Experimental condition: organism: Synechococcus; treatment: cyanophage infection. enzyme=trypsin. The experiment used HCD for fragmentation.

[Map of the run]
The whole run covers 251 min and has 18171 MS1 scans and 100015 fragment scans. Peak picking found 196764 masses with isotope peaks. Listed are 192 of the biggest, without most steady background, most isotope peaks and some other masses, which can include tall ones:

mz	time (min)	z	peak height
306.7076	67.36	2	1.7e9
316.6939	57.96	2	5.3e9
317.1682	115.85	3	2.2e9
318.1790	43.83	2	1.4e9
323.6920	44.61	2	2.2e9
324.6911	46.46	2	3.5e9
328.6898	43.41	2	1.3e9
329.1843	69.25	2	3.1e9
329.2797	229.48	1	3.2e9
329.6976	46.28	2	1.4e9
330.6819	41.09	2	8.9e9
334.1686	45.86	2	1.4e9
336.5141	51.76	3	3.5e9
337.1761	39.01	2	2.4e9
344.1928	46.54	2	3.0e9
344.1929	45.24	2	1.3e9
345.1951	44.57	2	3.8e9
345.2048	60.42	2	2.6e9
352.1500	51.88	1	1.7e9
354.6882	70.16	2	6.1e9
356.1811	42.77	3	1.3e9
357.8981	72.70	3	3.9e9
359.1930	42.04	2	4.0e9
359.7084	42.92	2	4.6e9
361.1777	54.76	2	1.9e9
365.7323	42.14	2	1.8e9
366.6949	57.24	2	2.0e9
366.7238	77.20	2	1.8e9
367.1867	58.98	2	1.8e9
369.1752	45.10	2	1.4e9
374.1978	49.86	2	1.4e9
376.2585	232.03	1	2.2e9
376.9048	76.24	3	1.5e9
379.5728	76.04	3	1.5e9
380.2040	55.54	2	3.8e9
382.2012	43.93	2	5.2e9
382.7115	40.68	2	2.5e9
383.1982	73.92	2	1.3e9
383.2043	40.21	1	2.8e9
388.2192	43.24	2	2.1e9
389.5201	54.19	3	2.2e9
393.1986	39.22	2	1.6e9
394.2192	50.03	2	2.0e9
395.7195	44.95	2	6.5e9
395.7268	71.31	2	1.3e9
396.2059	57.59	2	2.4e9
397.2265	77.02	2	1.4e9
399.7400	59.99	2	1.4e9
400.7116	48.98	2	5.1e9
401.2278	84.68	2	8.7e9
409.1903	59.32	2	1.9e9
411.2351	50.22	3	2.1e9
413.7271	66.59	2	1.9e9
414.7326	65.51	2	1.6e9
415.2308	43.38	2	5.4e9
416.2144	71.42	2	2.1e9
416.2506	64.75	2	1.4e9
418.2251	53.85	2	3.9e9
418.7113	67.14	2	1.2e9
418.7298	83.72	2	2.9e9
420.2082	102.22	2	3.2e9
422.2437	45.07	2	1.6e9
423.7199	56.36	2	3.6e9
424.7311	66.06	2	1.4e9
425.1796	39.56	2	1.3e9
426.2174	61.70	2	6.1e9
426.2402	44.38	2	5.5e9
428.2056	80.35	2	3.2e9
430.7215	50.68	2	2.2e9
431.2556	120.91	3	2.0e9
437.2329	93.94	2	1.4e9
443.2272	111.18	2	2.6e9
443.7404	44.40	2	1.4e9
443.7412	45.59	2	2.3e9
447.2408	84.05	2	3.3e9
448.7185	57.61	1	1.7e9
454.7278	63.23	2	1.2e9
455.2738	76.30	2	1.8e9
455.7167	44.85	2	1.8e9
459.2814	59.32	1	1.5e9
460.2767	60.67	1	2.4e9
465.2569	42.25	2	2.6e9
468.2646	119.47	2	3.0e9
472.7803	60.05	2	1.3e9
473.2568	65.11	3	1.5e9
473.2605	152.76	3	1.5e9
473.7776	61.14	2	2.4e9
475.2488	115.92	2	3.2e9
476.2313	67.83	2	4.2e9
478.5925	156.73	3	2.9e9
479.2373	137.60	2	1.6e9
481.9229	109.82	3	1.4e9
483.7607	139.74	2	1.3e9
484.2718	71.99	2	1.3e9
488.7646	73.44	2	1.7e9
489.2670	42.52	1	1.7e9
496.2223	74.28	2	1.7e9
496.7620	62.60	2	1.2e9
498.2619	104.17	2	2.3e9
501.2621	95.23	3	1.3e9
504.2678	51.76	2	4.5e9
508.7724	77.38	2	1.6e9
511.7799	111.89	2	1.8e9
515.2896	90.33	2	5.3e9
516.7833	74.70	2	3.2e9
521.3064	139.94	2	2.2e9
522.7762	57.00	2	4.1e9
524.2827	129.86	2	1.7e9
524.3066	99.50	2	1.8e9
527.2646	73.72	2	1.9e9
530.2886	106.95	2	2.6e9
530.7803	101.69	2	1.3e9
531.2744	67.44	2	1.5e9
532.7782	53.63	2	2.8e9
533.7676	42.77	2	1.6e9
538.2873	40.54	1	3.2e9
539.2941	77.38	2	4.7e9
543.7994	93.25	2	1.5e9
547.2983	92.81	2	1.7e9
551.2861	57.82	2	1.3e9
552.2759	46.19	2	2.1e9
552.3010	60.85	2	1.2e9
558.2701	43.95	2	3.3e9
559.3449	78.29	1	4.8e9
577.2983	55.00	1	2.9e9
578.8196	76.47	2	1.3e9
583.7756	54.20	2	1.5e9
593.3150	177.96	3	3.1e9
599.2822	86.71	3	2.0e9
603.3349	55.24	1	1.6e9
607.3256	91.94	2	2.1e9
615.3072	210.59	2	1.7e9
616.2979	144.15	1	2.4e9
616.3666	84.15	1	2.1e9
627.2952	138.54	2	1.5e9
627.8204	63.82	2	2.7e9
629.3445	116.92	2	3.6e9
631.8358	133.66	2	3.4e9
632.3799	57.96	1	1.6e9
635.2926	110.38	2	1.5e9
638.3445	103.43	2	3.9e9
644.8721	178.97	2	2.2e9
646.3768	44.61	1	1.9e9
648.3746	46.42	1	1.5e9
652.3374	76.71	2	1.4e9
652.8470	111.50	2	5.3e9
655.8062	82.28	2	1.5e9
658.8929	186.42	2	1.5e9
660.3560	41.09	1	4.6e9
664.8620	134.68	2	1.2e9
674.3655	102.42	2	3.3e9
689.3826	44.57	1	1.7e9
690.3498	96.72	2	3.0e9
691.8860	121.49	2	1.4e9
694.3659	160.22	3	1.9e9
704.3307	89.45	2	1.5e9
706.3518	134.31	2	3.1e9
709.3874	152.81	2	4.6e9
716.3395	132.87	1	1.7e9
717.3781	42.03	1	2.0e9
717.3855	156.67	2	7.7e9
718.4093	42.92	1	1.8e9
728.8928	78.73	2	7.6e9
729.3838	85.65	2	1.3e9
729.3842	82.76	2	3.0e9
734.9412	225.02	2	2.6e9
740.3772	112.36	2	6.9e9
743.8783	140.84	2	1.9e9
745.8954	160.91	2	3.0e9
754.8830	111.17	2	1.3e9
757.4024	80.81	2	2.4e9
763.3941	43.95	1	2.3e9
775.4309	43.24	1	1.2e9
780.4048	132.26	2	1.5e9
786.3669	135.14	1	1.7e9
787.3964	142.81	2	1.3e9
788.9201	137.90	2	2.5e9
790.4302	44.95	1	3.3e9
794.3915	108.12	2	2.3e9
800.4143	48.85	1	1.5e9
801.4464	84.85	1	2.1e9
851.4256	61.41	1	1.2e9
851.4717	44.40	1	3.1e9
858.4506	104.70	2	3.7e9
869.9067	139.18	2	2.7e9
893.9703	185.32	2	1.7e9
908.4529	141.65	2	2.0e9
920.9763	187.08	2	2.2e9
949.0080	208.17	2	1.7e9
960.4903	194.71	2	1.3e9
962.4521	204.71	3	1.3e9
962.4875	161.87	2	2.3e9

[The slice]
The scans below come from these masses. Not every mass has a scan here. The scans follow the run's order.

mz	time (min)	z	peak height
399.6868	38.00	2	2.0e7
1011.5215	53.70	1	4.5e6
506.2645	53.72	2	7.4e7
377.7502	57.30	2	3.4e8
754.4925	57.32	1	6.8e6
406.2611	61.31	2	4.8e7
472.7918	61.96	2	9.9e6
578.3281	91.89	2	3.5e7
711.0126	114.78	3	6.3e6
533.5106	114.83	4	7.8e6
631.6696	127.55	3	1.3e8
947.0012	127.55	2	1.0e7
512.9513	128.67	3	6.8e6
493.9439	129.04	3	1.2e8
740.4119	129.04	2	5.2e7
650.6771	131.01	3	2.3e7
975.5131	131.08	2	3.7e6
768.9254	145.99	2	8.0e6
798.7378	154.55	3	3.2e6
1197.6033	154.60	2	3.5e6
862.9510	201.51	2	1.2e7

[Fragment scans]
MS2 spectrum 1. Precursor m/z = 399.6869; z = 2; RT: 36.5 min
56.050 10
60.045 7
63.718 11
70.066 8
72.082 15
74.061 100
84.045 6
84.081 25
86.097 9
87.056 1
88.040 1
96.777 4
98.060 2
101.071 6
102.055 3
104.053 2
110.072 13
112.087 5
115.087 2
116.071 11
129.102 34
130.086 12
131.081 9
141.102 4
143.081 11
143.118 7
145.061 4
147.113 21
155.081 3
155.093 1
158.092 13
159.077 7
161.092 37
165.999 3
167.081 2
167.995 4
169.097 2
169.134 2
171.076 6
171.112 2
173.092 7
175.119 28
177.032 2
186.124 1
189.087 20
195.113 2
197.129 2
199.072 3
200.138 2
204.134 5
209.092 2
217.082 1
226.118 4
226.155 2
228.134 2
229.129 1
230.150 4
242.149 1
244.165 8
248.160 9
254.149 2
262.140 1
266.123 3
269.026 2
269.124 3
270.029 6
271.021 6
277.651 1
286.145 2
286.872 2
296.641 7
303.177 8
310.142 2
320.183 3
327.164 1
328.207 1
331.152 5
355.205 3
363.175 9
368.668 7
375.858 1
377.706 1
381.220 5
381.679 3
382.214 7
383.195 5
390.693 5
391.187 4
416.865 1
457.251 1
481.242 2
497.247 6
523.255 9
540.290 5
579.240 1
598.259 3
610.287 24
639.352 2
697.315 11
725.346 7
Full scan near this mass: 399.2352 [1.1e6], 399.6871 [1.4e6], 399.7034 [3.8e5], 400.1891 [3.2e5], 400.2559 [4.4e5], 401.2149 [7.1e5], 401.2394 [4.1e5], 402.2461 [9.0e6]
Call: TSSGSMTK
Confidence in the match: 98%
Peaks accounted for:
- 60.05: immonium S
- 74.06: a1
- 84.08: immonium K-NH3
- 104.05: immonium M
- 129.10: y1-H2O
- 130.09: y1-NH3
- 147.11: y1
- 161.09: a2
- 171.08: b2-H2O
- 189.09: b2
- 230.15: y2-H2O
- 248.16: y2
- 296.64: y6-H2O++
- 523.26: y5
- 610.29: y6
- 697.32: y7

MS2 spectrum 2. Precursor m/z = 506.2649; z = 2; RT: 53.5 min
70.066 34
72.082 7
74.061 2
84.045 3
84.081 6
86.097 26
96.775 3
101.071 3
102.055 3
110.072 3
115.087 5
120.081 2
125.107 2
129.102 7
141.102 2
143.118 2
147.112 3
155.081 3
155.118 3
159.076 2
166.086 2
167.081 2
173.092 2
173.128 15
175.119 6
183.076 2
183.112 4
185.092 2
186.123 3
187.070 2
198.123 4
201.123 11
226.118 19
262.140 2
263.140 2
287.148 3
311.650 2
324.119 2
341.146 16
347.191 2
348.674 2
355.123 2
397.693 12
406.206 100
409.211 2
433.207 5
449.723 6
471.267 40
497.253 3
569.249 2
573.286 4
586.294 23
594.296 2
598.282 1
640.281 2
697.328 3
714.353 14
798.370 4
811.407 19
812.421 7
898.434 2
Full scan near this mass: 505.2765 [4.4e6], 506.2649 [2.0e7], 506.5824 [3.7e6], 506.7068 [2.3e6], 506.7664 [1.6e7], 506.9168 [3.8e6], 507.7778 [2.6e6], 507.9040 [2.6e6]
Call: LSPQDPQAR
Confidence in the match: 99%
Peaks accounted for:
- 70.07: immonium P
- 84.05: immonium Q-NH3
- 86.10: immonium L/I
- 101.07: immonium Q
- 167.08: int(SP-H2O)
- 173.13: a2
- 175.12: y1
- 183.11: b2-H2O
- 185.09: int(SP)
- 198.12: int(PQ-CO)
- 201.12: b2
- 226.12: int(PQ)
- 341.15: int(PQD)
- 348.67: y6-H2O++
- 397.69: y7-NH3++
- 406.21: y7++
- 409.21: b4-NH3
- 449.72: y8++
- 471.27: y4
- 586.29: y5
- 697.33: y6-NH3
- 714.35: y6
- 811.41: y7
- 898.43: y8

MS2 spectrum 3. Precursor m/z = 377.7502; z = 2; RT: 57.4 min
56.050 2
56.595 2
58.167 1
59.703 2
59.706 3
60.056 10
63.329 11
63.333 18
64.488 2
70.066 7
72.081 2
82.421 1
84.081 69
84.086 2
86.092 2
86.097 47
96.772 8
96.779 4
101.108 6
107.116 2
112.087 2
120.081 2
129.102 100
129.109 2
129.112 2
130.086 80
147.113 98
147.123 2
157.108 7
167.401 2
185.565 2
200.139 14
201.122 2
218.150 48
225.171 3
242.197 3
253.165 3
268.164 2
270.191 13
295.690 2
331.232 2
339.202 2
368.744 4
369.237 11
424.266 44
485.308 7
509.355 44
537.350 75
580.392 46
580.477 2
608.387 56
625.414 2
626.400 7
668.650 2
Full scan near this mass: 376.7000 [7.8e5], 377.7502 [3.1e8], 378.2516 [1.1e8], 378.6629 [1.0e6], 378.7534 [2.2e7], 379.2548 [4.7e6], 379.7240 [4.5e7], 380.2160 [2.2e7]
Call: RLPGLAK
Confidence in the match: 95%
Peaks accounted for:
- 70.07: immonium P
- 84.08: immonium K-NH3
- 86.10: immonium L/I
- 101.11: immonium K
- 112.09: immonium R-NH3
- 129.10: y1-H2O
- 129.11: a1
- 130.09: y1-NH3
- 147.11: y1
- 200.14: y2-H2O
- 201.12: y2-NH3
- 218.15: y2
- 242.20: a2
- 253.17: b2-NH3
- 268.16: int(LPG)
- 270.19: b2
- 295.69: b6-H2O++
- 331.23: y3
- 339.20: int(PGLA)
- 368.74: p-H2O++
- 369.24: p-NH3++
- 424.27: b4
- 485.31: y5
- 509.36: a5
- 537.35: b5
- 580.39: a6
- 608.39: b6

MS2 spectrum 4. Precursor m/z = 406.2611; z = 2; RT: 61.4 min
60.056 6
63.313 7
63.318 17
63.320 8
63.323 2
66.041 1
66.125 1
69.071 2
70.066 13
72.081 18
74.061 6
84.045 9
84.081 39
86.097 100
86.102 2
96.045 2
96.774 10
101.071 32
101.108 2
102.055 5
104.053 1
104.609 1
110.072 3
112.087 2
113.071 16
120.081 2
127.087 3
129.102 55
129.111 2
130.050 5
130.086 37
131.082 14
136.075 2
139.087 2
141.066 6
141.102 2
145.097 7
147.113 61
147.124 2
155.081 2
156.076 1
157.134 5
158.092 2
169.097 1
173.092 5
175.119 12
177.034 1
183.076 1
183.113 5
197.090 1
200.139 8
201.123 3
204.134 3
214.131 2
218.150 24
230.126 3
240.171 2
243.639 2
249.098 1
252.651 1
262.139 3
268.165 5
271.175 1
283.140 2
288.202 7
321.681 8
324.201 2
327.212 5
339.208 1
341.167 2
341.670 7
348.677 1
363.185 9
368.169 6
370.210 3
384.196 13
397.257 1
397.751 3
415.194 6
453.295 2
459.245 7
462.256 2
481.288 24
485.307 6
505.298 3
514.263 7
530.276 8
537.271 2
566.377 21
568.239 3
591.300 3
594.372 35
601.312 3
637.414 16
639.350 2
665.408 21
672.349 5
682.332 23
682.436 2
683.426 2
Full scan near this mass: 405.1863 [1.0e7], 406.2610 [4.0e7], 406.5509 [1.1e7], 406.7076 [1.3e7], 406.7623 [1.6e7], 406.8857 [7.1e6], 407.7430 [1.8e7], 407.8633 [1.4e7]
Against scan 3, this peptide measures about 57.02 Da heavier. The peaks in common include that scan's y1, y2 and y5. Moved by the same mass: that scan's b2 to 327.21, b4 to 481.29, b5 to 594.37, b6 to 665.41.
Call: [Carbamidomethyl]-RLPGLAK
Confidence in the match: 85%
Peaks accounted for:
- 70.07: immonium P
- 84.08: immonium K-NH3
- 86.10: immonium L/I
- 101.11: immonium K
- 112.09: immonium R-NH3
- 129.10: y1-H2O
- 130.09: y1-NH3
- 147.11: y1
- 200.14: y2-H2O
- 201.12: y2-NH3
- 214.13: b1
- 218.15: y2
- 268.17: int(LPG)
- 324.20: b6-H2O++
- 327.21: b2
- 397.26: p-H2O++
- 397.75: p-NH3++
- 453.30: a4
- 481.29: b4
- 485.31: y5
- 566.38: a5
- 594.37: b5
- 637.41: a6
- 665.41: b6

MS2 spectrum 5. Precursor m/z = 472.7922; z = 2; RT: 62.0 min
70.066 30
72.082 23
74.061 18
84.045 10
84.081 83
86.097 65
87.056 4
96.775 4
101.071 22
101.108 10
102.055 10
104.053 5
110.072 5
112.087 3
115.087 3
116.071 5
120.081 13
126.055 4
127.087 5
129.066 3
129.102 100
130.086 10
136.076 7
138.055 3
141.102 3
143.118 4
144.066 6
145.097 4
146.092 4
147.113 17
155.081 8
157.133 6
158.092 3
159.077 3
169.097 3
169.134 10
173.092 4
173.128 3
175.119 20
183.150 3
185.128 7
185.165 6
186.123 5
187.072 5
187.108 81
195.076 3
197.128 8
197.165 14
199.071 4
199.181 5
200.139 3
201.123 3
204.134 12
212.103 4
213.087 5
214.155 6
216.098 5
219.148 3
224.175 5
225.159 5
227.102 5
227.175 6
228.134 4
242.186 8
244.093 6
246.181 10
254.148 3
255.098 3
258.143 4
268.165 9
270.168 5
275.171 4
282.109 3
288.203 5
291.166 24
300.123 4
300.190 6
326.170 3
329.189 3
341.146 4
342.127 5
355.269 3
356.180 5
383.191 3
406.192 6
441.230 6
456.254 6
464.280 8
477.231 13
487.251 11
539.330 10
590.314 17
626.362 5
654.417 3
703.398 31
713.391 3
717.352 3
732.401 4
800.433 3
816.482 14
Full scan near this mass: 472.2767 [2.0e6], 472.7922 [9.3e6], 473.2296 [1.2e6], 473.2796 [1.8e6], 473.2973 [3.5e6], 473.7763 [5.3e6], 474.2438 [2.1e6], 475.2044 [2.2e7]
Call: KLLIADSGK
Confidence in the match: 99%
Peaks accounted for:
- 84.08: immonium K-NH3
- 86.10: immonium L/I
- 101.11: a1
- 129.10: y1-H2O
- 130.09: y1-NH3
- 147.11: y1
- 186.12: y2-H2O
- 187.11: y2-NH3
- 204.13: y2
- 224.18: b2-H2O
- 225.16: b2-NH3
- 242.19: b2
- 291.17: y3
- 355.27: b3
- 406.19: y4
- 464.28: p-NH3++
- 477.23: y5
- 590.31: y6
- 654.42: b6
- 703.40: y7
- 816.48: y8

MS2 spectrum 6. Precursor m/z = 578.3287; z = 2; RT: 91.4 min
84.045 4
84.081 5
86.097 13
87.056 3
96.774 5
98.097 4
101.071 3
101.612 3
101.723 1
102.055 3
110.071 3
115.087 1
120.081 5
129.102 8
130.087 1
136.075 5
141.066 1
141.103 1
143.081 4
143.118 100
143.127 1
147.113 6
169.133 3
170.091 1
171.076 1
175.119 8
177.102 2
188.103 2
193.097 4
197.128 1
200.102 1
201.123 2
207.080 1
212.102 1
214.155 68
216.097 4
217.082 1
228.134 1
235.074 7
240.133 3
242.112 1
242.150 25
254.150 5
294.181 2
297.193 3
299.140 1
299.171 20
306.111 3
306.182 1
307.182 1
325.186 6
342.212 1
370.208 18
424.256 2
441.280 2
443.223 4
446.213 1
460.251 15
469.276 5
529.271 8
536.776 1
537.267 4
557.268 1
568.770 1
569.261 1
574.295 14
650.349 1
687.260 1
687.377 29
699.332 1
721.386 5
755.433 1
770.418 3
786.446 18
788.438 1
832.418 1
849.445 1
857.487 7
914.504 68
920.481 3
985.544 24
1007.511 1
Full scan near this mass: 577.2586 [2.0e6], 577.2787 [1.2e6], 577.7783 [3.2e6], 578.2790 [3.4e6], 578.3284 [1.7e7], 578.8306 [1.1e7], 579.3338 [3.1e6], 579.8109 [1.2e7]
Call: [Carbamidomethyl]-LAGAVLNPSTR
Confidence in the match: 85%
Peaks accounted for:
- 86.10: immonium L/I
- 87.06: immonium N
- 143.12: a1
- 175.12: y1
- 200.10: int(AGA)
- 212.10: int(NP)
- 214.16: a2
- 228.13: int(LN)
- 242.15: b2
- 299.17: b3
- 325.19: int(LNP)
- 342.21: a4
- 370.21: b4
- 424.26: int(VLNP)
- 441.28: a5
- 443.22: y4-NH3
- 460.25: y4
- 469.28: b5
- 557.27: y5-NH3
- 574.30: y5
- 687.38: y6
- 786.45: y7
- 857.49: y8
- 914.50: y9
- 985.54: y10

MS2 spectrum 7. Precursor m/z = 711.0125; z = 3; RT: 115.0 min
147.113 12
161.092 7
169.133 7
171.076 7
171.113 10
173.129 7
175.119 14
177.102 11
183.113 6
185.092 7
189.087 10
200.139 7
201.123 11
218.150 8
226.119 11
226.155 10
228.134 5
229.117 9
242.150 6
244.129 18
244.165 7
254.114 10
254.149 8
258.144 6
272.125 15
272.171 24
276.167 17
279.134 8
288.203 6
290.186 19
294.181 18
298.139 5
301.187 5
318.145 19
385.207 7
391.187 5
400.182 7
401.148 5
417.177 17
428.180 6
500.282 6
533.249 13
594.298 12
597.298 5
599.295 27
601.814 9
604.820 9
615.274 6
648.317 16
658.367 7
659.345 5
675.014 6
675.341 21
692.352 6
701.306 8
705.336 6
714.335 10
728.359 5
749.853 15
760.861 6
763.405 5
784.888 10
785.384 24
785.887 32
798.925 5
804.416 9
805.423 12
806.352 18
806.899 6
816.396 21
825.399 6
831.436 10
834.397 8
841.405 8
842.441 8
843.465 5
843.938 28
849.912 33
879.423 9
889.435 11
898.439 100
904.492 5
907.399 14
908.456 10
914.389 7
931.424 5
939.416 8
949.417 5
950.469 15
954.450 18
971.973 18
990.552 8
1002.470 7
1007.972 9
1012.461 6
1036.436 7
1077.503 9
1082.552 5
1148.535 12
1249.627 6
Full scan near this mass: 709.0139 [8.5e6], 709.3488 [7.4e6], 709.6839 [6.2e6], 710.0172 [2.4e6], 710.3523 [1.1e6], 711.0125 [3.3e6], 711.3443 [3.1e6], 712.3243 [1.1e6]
Call: STFPSLAETDKPELSHDEK
Confidence in the match: 99%
Peaks accounted for:
- 147.11: y1
- 161.09: a2
- 171.08: b2-H2O
- 189.09: b2
- 258.14: y2-H2O
- 318.15: b3-H2O
- 391.19: y3
- 599.30: y10++
- 615.27: y5
- 648.32: y17+++
- 705.34: p-NH3+++
- 714.34: y12++
- 728.36: y6
- 749.85: y13++
- 841.41: y15-NH3++
- 849.91: y15++
- 889.44: y16-H2O++
- 898.44: y16++
- 954.45: y8
- 971.97: y17++
- 1082.55: y9

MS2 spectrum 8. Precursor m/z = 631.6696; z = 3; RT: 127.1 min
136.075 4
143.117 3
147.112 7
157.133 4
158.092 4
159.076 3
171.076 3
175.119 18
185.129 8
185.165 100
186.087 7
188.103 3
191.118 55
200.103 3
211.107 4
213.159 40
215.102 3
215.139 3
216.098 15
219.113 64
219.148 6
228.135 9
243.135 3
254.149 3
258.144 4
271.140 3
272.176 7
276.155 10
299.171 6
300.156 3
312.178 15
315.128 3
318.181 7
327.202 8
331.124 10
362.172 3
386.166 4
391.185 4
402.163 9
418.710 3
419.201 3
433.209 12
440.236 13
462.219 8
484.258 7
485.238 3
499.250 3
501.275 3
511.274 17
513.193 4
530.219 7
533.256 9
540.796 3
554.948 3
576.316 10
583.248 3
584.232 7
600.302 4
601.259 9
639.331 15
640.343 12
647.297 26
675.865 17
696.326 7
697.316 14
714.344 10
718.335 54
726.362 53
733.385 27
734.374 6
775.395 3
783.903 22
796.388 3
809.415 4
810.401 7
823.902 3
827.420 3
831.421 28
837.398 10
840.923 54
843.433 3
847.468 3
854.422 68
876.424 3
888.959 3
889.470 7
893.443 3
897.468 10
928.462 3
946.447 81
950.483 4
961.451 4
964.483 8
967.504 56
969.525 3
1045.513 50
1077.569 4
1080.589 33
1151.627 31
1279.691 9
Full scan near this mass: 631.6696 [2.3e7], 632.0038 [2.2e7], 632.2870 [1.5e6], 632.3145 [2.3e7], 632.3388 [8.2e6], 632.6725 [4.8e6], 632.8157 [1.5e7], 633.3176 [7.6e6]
Call: VLNTDAQALIQSQAQHR
Confidence in the match: 99%
Peaks accounted for:
- 157.13: int(AL-CO)
- 158.09: y1-NH3
- 175.12: y1
- 185.13: int(AL)
- 185.17: a2
- 188.10: int(NT-CO)
- 200.10: int(AQ)
- 213.16: b2
- 216.10: int(NT)
- 228.14: int(LN)
- 271.14: int(AQA)
- 312.18: y2
- 315.13: int(DAQ)
- 327.20: b3
- 331.12: int(NTD)
- 386.17: int(DAQA)
- 402.16: int(NTDA)
- 418.71: y7-H2O++
- 419.20: y7-NH3++
- 440.24: y3
- 484.26: y8++
- 511.27: y4
- 540.80: y9++
- 576.32: y10++
- 639.33: y5
- 640.34: y11++
- 675.87: y12++
- 726.36: y6
- 733.39: y13++
- 775.40: y14-NH3++
- 783.90: y14++
- 796.39: b8-NH3
- 837.40: y7-NH3
- 840.92: y15++
- 854.42: y7
- 888.96: y16-NH3++
- 897.47: y16++
- 950.48: y8-NH3
- 967.50: y8
- 1080.59: y9
- 1151.63: y10
- 1279.69: y11

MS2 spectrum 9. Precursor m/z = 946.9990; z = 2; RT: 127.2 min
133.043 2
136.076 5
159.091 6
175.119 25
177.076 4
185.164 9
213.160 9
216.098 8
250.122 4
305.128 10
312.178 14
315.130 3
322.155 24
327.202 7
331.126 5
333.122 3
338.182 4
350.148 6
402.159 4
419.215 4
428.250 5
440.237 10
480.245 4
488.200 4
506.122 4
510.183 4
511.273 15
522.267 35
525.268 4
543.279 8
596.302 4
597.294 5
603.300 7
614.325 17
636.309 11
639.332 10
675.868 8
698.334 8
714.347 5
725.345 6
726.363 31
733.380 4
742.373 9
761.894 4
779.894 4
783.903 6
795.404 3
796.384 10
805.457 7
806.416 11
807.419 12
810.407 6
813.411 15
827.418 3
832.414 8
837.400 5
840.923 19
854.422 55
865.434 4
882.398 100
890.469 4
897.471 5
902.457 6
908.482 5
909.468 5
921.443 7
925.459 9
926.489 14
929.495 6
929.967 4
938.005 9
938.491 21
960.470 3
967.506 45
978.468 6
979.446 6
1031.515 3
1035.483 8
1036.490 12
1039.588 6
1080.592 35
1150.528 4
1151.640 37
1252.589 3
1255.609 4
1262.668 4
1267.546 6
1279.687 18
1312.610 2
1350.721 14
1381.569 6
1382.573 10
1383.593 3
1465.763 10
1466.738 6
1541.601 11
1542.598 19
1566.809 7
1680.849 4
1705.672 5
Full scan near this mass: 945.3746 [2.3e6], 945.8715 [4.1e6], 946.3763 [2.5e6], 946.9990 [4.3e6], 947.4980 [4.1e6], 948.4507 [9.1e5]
Same neutral mass as scan 8, in a different charge state and at about the same time. Recurring here: scan 8's y9, y10, y11, y12++, y13++, y14++, y15++ and y16++.
Call: VLNTDAQALIQSQAQHR
Confidence in the match: 99%
Peaks accounted for:
- 175.12: y1
- 185.16: a2
- 213.16: b2
- 216.10: int(NT)
- 312.18: y2
- 315.13: int(DAQ)
- 327.20: b3
- 331.13: int(NTD)
- 402.16: int(NTDA)
- 428.25: b4
- 440.24: y3
- 511.27: y4
- 525.27: b5-H2O
- 543.28: b5
- 596.30: b6-H2O
- 597.29: b6-NH3
- 639.33: y5
- 675.87: y12++
- 725.35: b7-NH3
- 726.36: y6
- 733.38: y13++
- 742.37: b7
- 783.90: y14++
- 795.40: b8-H2O
- 796.38: b8-NH3
- 813.41: b8
- 832.41: y15-NH3++
- 837.40: y7-NH3
- 840.92: y15++
- 854.42: y7
- 897.47: y16++
- 908.48: b9-H2O
- 909.47: b9-NH3
- 926.49: b9
- 938.01: p-H2O++
- 938.49: p-NH3++
- 967.51: y8
- 1039.59: b10
- 1080.59: y9
- 1151.64: y10
- 1262.67: y11-NH3
- 1279.69: y11
- 1350.72: y12
- 1465.76: y13
- 1566.81: y14
- 1680.85: y15

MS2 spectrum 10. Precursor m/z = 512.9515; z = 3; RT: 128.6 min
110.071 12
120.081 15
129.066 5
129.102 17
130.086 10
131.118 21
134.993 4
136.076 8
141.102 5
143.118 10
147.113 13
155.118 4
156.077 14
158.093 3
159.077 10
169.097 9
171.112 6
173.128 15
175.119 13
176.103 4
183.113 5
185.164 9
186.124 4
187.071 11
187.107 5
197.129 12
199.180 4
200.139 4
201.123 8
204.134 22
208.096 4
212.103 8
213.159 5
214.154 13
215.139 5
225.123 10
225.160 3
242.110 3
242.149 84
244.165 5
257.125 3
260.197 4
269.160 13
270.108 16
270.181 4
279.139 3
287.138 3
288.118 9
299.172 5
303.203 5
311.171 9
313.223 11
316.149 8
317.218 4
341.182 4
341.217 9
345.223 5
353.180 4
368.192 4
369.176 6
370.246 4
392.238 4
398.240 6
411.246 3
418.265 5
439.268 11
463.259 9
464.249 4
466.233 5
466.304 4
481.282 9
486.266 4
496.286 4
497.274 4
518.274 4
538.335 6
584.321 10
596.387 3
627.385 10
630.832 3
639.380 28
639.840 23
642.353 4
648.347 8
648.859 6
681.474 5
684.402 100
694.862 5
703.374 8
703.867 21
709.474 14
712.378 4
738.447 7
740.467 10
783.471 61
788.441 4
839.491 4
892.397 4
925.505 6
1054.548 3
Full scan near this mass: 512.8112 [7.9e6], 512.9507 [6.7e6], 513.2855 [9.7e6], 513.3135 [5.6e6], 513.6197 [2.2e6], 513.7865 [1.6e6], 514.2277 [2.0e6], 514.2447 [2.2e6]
Call: LQQLEHELQTLK[Carbamidomethyl]
Confidence in the match: 40%
Close rivals: LQQLEHE[Carbamidomethyl]LQTLK, 10%; LQQLEH[Carbamidomethyl]ELQTLK, 5%
Peaks accounted for, assuming the first:
- 110.07: immonium H
- 186.12: y1-H2O
- 187.11: y1-NH3
- 201.12: y3-NH3++
- 204.13: y1
- 214.15: a2
- 225.12: b2-NH3
- 242.15: b2
- 317.22: y2
- 353.18: b3-NH3
- 418.27: y3
- 463.26: y7++
- 584.32: y9++
- 639.84: y10-NH3++
- 648.35: y10++
- 703.37: y11-H2O++
- 703.87: y11-NH3++
- 712.38: y11++
- 788.44: y6
- 925.51: y7
- 1054.55: y8

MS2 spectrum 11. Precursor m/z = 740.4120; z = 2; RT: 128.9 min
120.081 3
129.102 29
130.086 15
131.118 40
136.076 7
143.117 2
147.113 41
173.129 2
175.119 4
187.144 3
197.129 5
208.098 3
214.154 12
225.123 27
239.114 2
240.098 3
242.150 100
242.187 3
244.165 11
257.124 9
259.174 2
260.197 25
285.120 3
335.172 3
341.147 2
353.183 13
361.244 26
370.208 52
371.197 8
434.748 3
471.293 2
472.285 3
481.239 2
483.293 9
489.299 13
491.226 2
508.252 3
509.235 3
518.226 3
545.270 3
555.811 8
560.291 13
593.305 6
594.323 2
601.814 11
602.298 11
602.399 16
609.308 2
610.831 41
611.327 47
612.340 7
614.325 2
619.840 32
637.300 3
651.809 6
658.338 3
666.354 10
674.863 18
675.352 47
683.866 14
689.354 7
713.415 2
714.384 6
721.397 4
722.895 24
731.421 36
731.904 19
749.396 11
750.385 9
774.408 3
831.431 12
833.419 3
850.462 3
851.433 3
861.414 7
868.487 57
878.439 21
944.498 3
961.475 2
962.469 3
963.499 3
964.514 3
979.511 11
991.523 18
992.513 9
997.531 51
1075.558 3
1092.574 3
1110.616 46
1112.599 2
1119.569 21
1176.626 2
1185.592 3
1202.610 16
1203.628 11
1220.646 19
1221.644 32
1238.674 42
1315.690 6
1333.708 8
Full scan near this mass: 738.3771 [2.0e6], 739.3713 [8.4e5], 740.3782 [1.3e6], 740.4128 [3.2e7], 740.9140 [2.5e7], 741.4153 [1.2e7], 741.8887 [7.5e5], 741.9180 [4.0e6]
Call: LQQLEHELQTLK
Confidence in the match: 99%
Peaks accounted for:
- 129.10: y1-H2O
- 130.09: y1-NH3
- 147.11: y1
- 214.15: a2
- 225.12: b2-NH3
- 242.15: b2
- 242.19: y2-H2O
- 257.12: int(QQ)
- 260.20: y2
- 353.18: b3-NH3
- 361.24: y3
- 370.21: b3
- 434.75: y7++
- 471.29: y4-H2O
- 483.29: b4
- 489.30: y4
- 508.25: int(QLEH)
- 509.24: int(LEHE)
- 555.81: y9++
- 560.29: b9++
- 594.32: b5-H2O
- 601.81: b10-H2O++
- 602.30: b10-NH3++
- 610.83: y10-H2O++
- 611.33: y10-NH3++
- 612.34: b5
- 619.84: y10++
- 674.86: y11-H2O++
- 675.35: y11-NH3++
- 683.87: y11++
- 713.42: y6-H2O
- 721.40: a6
- 731.42: y6
- 731.90: p-NH3++
- 749.40: b6
- 861.41: b7-NH3
- 868.49: y7
- 878.44: b7
- 979.51: y8-H2O
- 991.52: b8
- 997.53: y8
- 1110.62: y9
- 1119.57: b9
- 1202.61: b10-H2O
- 1221.64: y10-NH3
- 1238.67: y10
- 1315.69: b11-H2O
- 1333.71: b11

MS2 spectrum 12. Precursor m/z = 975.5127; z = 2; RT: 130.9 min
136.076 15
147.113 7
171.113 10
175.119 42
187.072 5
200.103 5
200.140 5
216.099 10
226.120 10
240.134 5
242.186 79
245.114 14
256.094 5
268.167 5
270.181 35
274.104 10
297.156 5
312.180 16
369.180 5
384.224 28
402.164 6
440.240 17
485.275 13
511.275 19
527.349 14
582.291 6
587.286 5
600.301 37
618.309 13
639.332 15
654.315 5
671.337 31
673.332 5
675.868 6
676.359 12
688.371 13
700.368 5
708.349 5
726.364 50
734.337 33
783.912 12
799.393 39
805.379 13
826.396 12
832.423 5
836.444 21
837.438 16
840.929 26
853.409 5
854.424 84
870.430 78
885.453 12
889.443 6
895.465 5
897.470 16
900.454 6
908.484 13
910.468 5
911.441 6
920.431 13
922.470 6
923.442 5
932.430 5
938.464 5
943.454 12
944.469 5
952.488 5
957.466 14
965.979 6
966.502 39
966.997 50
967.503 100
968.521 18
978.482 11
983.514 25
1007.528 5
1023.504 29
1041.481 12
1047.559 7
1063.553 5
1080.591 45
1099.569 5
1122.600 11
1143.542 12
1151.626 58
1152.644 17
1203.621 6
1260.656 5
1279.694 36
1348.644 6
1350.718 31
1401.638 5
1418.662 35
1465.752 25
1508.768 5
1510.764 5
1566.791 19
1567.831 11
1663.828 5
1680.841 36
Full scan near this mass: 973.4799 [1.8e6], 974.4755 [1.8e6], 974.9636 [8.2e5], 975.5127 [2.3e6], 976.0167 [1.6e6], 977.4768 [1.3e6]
Relative to scan 8, the neutral mass is about 57.02 Da heavier. Shared peaks include scan 8's y8, y9, y10, y11, y12++, y14++, y15++ and y16++. Shifted by that mass: scan 8's b2 to 270.18, b3 to 384.22.
Call: [Carbamidomethyl]-VLNTDAQALIQSQAQHR
Confidence in the match: 85%
Peaks accounted for:
- 175.12: y1
- 187.07: int(DA)
- 200.10: int(AQ)
- 216.10: int(NT)
- 242.19: a2
- 270.18: b2
- 312.18: y2
- 384.22: b3
- 402.16: int(NTDA)
- 440.24: y3
- 485.28: b4
- 511.28: y4
- 582.29: b5-H2O
- 600.30: b5
- 639.33: y5
- 654.32: b6-NH3
- 671.34: b6
- 675.87: y12++
- 708.35: y6-H2O
- 726.36: y6
- 783.91: y14++
- 799.39: b7
- 832.42: y15-NH3++
- 840.93: y15++
- 853.41: b8-NH3
- 854.42: y7
- 870.43: b8
- 897.47: y16++
- 966.50: p-H2O++
- 967.00: p-NH3++
- 967.50: y8
- 983.51: b9
- 1063.55: y9-NH3
- 1080.59: y9
- 1151.63: y10
- 1279.69: y11
- 1350.72: y12
- 1465.75: y13
- 1566.79: y14
- 1663.83: y15-NH3
- 1680.84: y15

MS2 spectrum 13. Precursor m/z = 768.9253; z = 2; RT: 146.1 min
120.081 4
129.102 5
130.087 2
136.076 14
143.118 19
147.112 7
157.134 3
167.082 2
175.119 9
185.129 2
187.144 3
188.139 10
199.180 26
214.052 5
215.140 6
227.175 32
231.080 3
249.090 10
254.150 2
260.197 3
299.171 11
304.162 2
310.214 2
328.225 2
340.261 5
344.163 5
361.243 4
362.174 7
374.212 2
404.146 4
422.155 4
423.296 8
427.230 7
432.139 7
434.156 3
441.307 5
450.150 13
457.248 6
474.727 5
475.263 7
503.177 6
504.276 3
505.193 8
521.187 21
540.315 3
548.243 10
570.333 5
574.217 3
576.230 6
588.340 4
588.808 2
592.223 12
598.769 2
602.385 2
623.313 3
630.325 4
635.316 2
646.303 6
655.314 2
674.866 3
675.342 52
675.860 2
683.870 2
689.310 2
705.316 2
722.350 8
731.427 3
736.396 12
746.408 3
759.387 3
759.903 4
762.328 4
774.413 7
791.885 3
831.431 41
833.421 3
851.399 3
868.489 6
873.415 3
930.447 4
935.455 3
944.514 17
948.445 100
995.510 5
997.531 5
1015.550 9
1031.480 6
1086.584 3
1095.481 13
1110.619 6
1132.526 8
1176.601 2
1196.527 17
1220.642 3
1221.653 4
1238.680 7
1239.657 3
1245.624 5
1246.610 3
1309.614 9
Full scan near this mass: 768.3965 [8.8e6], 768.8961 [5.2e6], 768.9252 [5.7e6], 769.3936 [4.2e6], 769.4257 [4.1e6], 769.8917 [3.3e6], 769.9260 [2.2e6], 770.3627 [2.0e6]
Call: [Carbamidomethyl]-LQQLEHELQTLK
Confidence in the match: 40%
Peaks accounted for:
- 129.10: y1-H2O
- 130.09: y1-NH3
- 143.12: a1
- 147.11: y1
- 260.20: y2
- 299.17: b2
- 361.24: y3
- 427.23: b3
- 540.32: b4
- 588.81: b9++
- 602.39: y5
- 630.33: b10-H2O++
- 674.87: y11-H2O++
- 683.87: y11++
- 731.43: y6
- 868.49: y7
- 935.46: b7
- 997.53: y8
- 1110.62: y9
- 1176.60: b9
- 1221.65: y10-NH3
- 1238.68: y10

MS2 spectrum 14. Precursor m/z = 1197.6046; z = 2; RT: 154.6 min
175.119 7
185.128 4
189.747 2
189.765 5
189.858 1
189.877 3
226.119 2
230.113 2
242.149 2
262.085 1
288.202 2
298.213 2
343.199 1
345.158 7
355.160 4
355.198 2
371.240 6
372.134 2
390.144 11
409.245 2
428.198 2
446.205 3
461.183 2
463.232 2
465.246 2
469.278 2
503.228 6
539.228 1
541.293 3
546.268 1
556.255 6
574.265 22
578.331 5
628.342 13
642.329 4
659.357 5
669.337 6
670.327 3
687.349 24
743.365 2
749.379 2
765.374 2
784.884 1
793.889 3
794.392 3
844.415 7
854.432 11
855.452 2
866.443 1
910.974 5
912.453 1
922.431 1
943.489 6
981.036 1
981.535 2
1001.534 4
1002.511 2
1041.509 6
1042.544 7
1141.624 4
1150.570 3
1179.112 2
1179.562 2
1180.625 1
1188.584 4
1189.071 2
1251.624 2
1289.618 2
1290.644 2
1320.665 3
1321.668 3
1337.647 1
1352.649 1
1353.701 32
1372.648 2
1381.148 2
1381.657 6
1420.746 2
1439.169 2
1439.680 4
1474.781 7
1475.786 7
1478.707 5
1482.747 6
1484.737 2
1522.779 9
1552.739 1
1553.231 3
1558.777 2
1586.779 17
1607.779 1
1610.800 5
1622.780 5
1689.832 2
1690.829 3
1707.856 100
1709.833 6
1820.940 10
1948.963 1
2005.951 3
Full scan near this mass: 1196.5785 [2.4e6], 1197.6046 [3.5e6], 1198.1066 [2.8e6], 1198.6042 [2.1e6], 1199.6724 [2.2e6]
Call: AIC[Carbamidomethyl]TQLPQEPDVVVTDGAEPVR
Confidence in the match: 99%
Peaks accounted for:
- 175.12: y1
- 185.13: b2
- 226.12: int(PQ)
- 230.11: int(TQ)
- 242.15: int(QL)
- 262.09: int(C[Carbamidomethyl]T)
- 298.21: int(VVV)
- 343.20: int(TQL)
- 345.16: b3
- 355.16: int(PQE)
- 371.24: y3
- 372.13: int(C[Carbamidomethyl]TQ-H2O)
- 390.14: int(C[Carbamidomethyl]TQ)
- 428.20: b4-H2O
- 446.21: b4
- 503.23: int(IC[Carbamidomethyl]TQ)
- 546.27: a5
- 556.26: b5-H2O
- 574.27: b5
- 628.34: y6
- 659.36: a6
- 669.34: b6-H2O
- 670.33: b6-NH3
- 687.35: b6
- 743.37: y7
- 844.42: y8
- 854.43: y16++
- 910.97: y17++
- 912.45: b8
- 943.49: y9
- 1041.51: b9
- 1042.54: y10
- 1141.62: y11
- 1352.65: b12
- 1353.70: y13
- 1482.75: y14
- 1610.80: y15
- 1689.83: y16-H2O
- 1690.83: y16-NH3
- 1707.86: y16
- 1820.94: y17
- 2005.95: b19-H2O

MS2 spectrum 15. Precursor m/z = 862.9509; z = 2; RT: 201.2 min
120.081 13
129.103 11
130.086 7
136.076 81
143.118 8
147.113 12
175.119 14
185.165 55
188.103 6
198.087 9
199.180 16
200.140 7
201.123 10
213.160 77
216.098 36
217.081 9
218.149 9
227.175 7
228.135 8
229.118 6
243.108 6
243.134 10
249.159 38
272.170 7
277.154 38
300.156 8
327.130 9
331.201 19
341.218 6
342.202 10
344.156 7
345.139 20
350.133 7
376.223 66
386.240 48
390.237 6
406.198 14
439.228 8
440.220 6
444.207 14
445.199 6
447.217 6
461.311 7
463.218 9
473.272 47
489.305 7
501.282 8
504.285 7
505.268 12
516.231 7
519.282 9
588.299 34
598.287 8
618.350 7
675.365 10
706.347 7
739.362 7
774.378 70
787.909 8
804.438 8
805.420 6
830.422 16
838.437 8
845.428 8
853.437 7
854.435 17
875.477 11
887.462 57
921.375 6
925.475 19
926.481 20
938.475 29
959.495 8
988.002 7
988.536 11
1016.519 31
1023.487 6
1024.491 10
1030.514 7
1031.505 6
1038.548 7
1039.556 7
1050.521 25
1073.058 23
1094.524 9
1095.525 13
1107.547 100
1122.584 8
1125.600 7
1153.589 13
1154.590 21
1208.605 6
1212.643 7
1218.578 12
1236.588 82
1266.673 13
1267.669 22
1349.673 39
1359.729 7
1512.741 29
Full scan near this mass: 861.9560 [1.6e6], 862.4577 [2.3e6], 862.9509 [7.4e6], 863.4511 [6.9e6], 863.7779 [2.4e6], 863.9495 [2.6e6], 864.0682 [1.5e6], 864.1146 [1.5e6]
Call: VLYLEGYLWDSPAAK
Confidence in the match: 99%
Peaks accounted for:
- 129.10: y1-H2O
- 130.09: y1-NH3
- 136.08: immonium Y
- 147.11: y1
- 185.17: a2
- 200.14: y2-H2O
- 201.12: y2-NH3
- 213.16: b2
- 218.15: y2
- 243.13: int(LE)
- 249.16: int(LY-CO)
- 277.15: int(LY)
- 300.16: int(LEG)
- 350.13: int(EGY)
- 376.22: b3
- 386.24: y4
- 390.24: int(LYL)
- 406.20: int(YLE)
- 461.31: a4
- 463.22: int(YLEG)
- 473.27: y5
- 489.31: b4
- 519.28: int(LYLE)
- 588.30: y6
- 618.35: b5
- 675.37: b6
- 774.38: y7
- 838.44: b7
- 854.44: p-NH3++
- 887.46: y8
- 1050.52: y9
- 1107.55: y10
- 1218.58: y11-H2O
- 1236.59: y11
- 1349.67: y12
- 1512.74: y13
Probable second peptide in the scan: AGNTLLDIAGAVEDHVK [z=2] - b3 243.11, b4 344.16, y9 925.48, y11 1153.59, y12 1266.67

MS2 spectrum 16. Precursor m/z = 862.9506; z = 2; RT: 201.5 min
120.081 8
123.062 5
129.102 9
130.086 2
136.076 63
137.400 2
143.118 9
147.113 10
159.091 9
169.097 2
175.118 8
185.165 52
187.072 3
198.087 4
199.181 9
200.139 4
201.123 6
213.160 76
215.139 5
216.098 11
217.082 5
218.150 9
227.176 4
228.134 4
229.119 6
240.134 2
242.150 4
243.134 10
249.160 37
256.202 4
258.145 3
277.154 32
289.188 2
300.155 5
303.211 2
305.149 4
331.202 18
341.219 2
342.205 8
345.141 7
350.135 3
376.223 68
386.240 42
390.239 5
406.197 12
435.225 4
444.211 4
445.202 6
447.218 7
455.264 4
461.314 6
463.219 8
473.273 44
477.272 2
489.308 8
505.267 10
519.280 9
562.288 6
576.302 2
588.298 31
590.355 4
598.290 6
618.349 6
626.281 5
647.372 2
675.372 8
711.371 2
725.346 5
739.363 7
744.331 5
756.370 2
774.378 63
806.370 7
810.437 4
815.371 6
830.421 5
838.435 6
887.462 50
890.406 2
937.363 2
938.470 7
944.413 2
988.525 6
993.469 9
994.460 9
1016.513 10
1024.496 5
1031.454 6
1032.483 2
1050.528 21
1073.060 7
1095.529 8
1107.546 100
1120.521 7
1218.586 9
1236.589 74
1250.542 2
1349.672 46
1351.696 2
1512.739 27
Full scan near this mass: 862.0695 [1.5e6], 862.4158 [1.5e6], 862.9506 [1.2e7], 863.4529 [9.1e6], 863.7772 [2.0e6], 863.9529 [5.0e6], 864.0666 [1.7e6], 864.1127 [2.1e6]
Same precursor as scan 15 and at about the same time. Shared peaks include scan 15's y6, y7, y8, y9, y10, y11, y12 and y13.
Call: VLYLEGYLWDSPAAK
Confidence in the match: 99%
Peaks accounted for:
- 129.10: y1-H2O
- 130.09: y1-NH3
- 136.08: immonium Y
- 147.11: y1
- 159.09: immonium W
- 169.10: int(PA)
- 185.17: a2
- 187.07: int(EG)
- 200.14: y2-H2O
- 201.12: y2-NH3
- 213.16: b2
- 215.14: int(LE-CO)
- 218.15: y2
- 240.13: int(PAA)
- 243.13: int(LE)
- 249.16: int(LY-CO)
- 277.15: int(LY)
- 289.19: y3
- 300.16: int(LEG)
- 350.14: int(EGY)
- 376.22: b3
- 386.24: y4
- 390.24: int(LYL)
- 406.20: int(YLE)
- 435.23: y8-H2O++
- 455.26: y5-H2O
- 461.31: a4
- 463.22: int(YLEG)
- 473.27: y5
- 489.31: b4
- 519.28: int(LYLE)
- 588.30: y6
- 590.36: a5
- 618.35: b5
- 647.37: a6
- 675.37: b6
- 756.37: y7-H2O
- 774.38: y7
- 810.44: a7
- 838.44: b7
- 887.46: y8
- 1050.53: y9
- 1107.55: y10
- 1218.59: y11-H2O
- 1236.59: y11
- 1349.67: y12
- 1512.74: y13

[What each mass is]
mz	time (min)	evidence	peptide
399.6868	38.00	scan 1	TSSGSMTK
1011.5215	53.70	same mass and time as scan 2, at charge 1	LSPQDPQAR
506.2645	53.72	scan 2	LSPQDPQAR
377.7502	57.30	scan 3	RLPGLAK
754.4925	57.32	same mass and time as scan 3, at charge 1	RLPGLAK
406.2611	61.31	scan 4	[Carbamidomethyl]-RLPGLAK
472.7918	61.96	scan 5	KLLIADSGK
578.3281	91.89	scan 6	[Carbamidomethyl]-LAGAVLNPSTR
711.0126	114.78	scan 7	STFPSLAETDKPELSHDEK
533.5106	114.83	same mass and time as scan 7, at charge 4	STFPSLAETDKPELSHDEK
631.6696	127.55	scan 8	VLNTDAQALIQSQAQHR
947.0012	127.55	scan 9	VLNTDAQALIQSQAQHR
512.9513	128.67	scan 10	LQQLEHELQTLK[Carbamidomethyl] (only a guess)
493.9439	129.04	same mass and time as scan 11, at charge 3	LQQLEHELQTLK
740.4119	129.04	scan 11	LQQLEHELQTLK
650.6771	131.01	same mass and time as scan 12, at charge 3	[Carbamidomethyl]-VLNTDAQALIQSQAQHR
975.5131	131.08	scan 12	[Carbamidomethyl]-VLNTDAQALIQSQAQHR
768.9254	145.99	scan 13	[Carbamidomethyl]-LQQLEHELQTLK (only a guess)
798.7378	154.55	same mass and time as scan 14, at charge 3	AIC[Carbamidomethyl]TQLPQEPDVVVTDGAEPVR
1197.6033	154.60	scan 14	AIC[Carbamidomethyl]TQLPQEPDVVVTDGAEPVR
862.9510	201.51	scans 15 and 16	VLYLEGYLWDSPAAK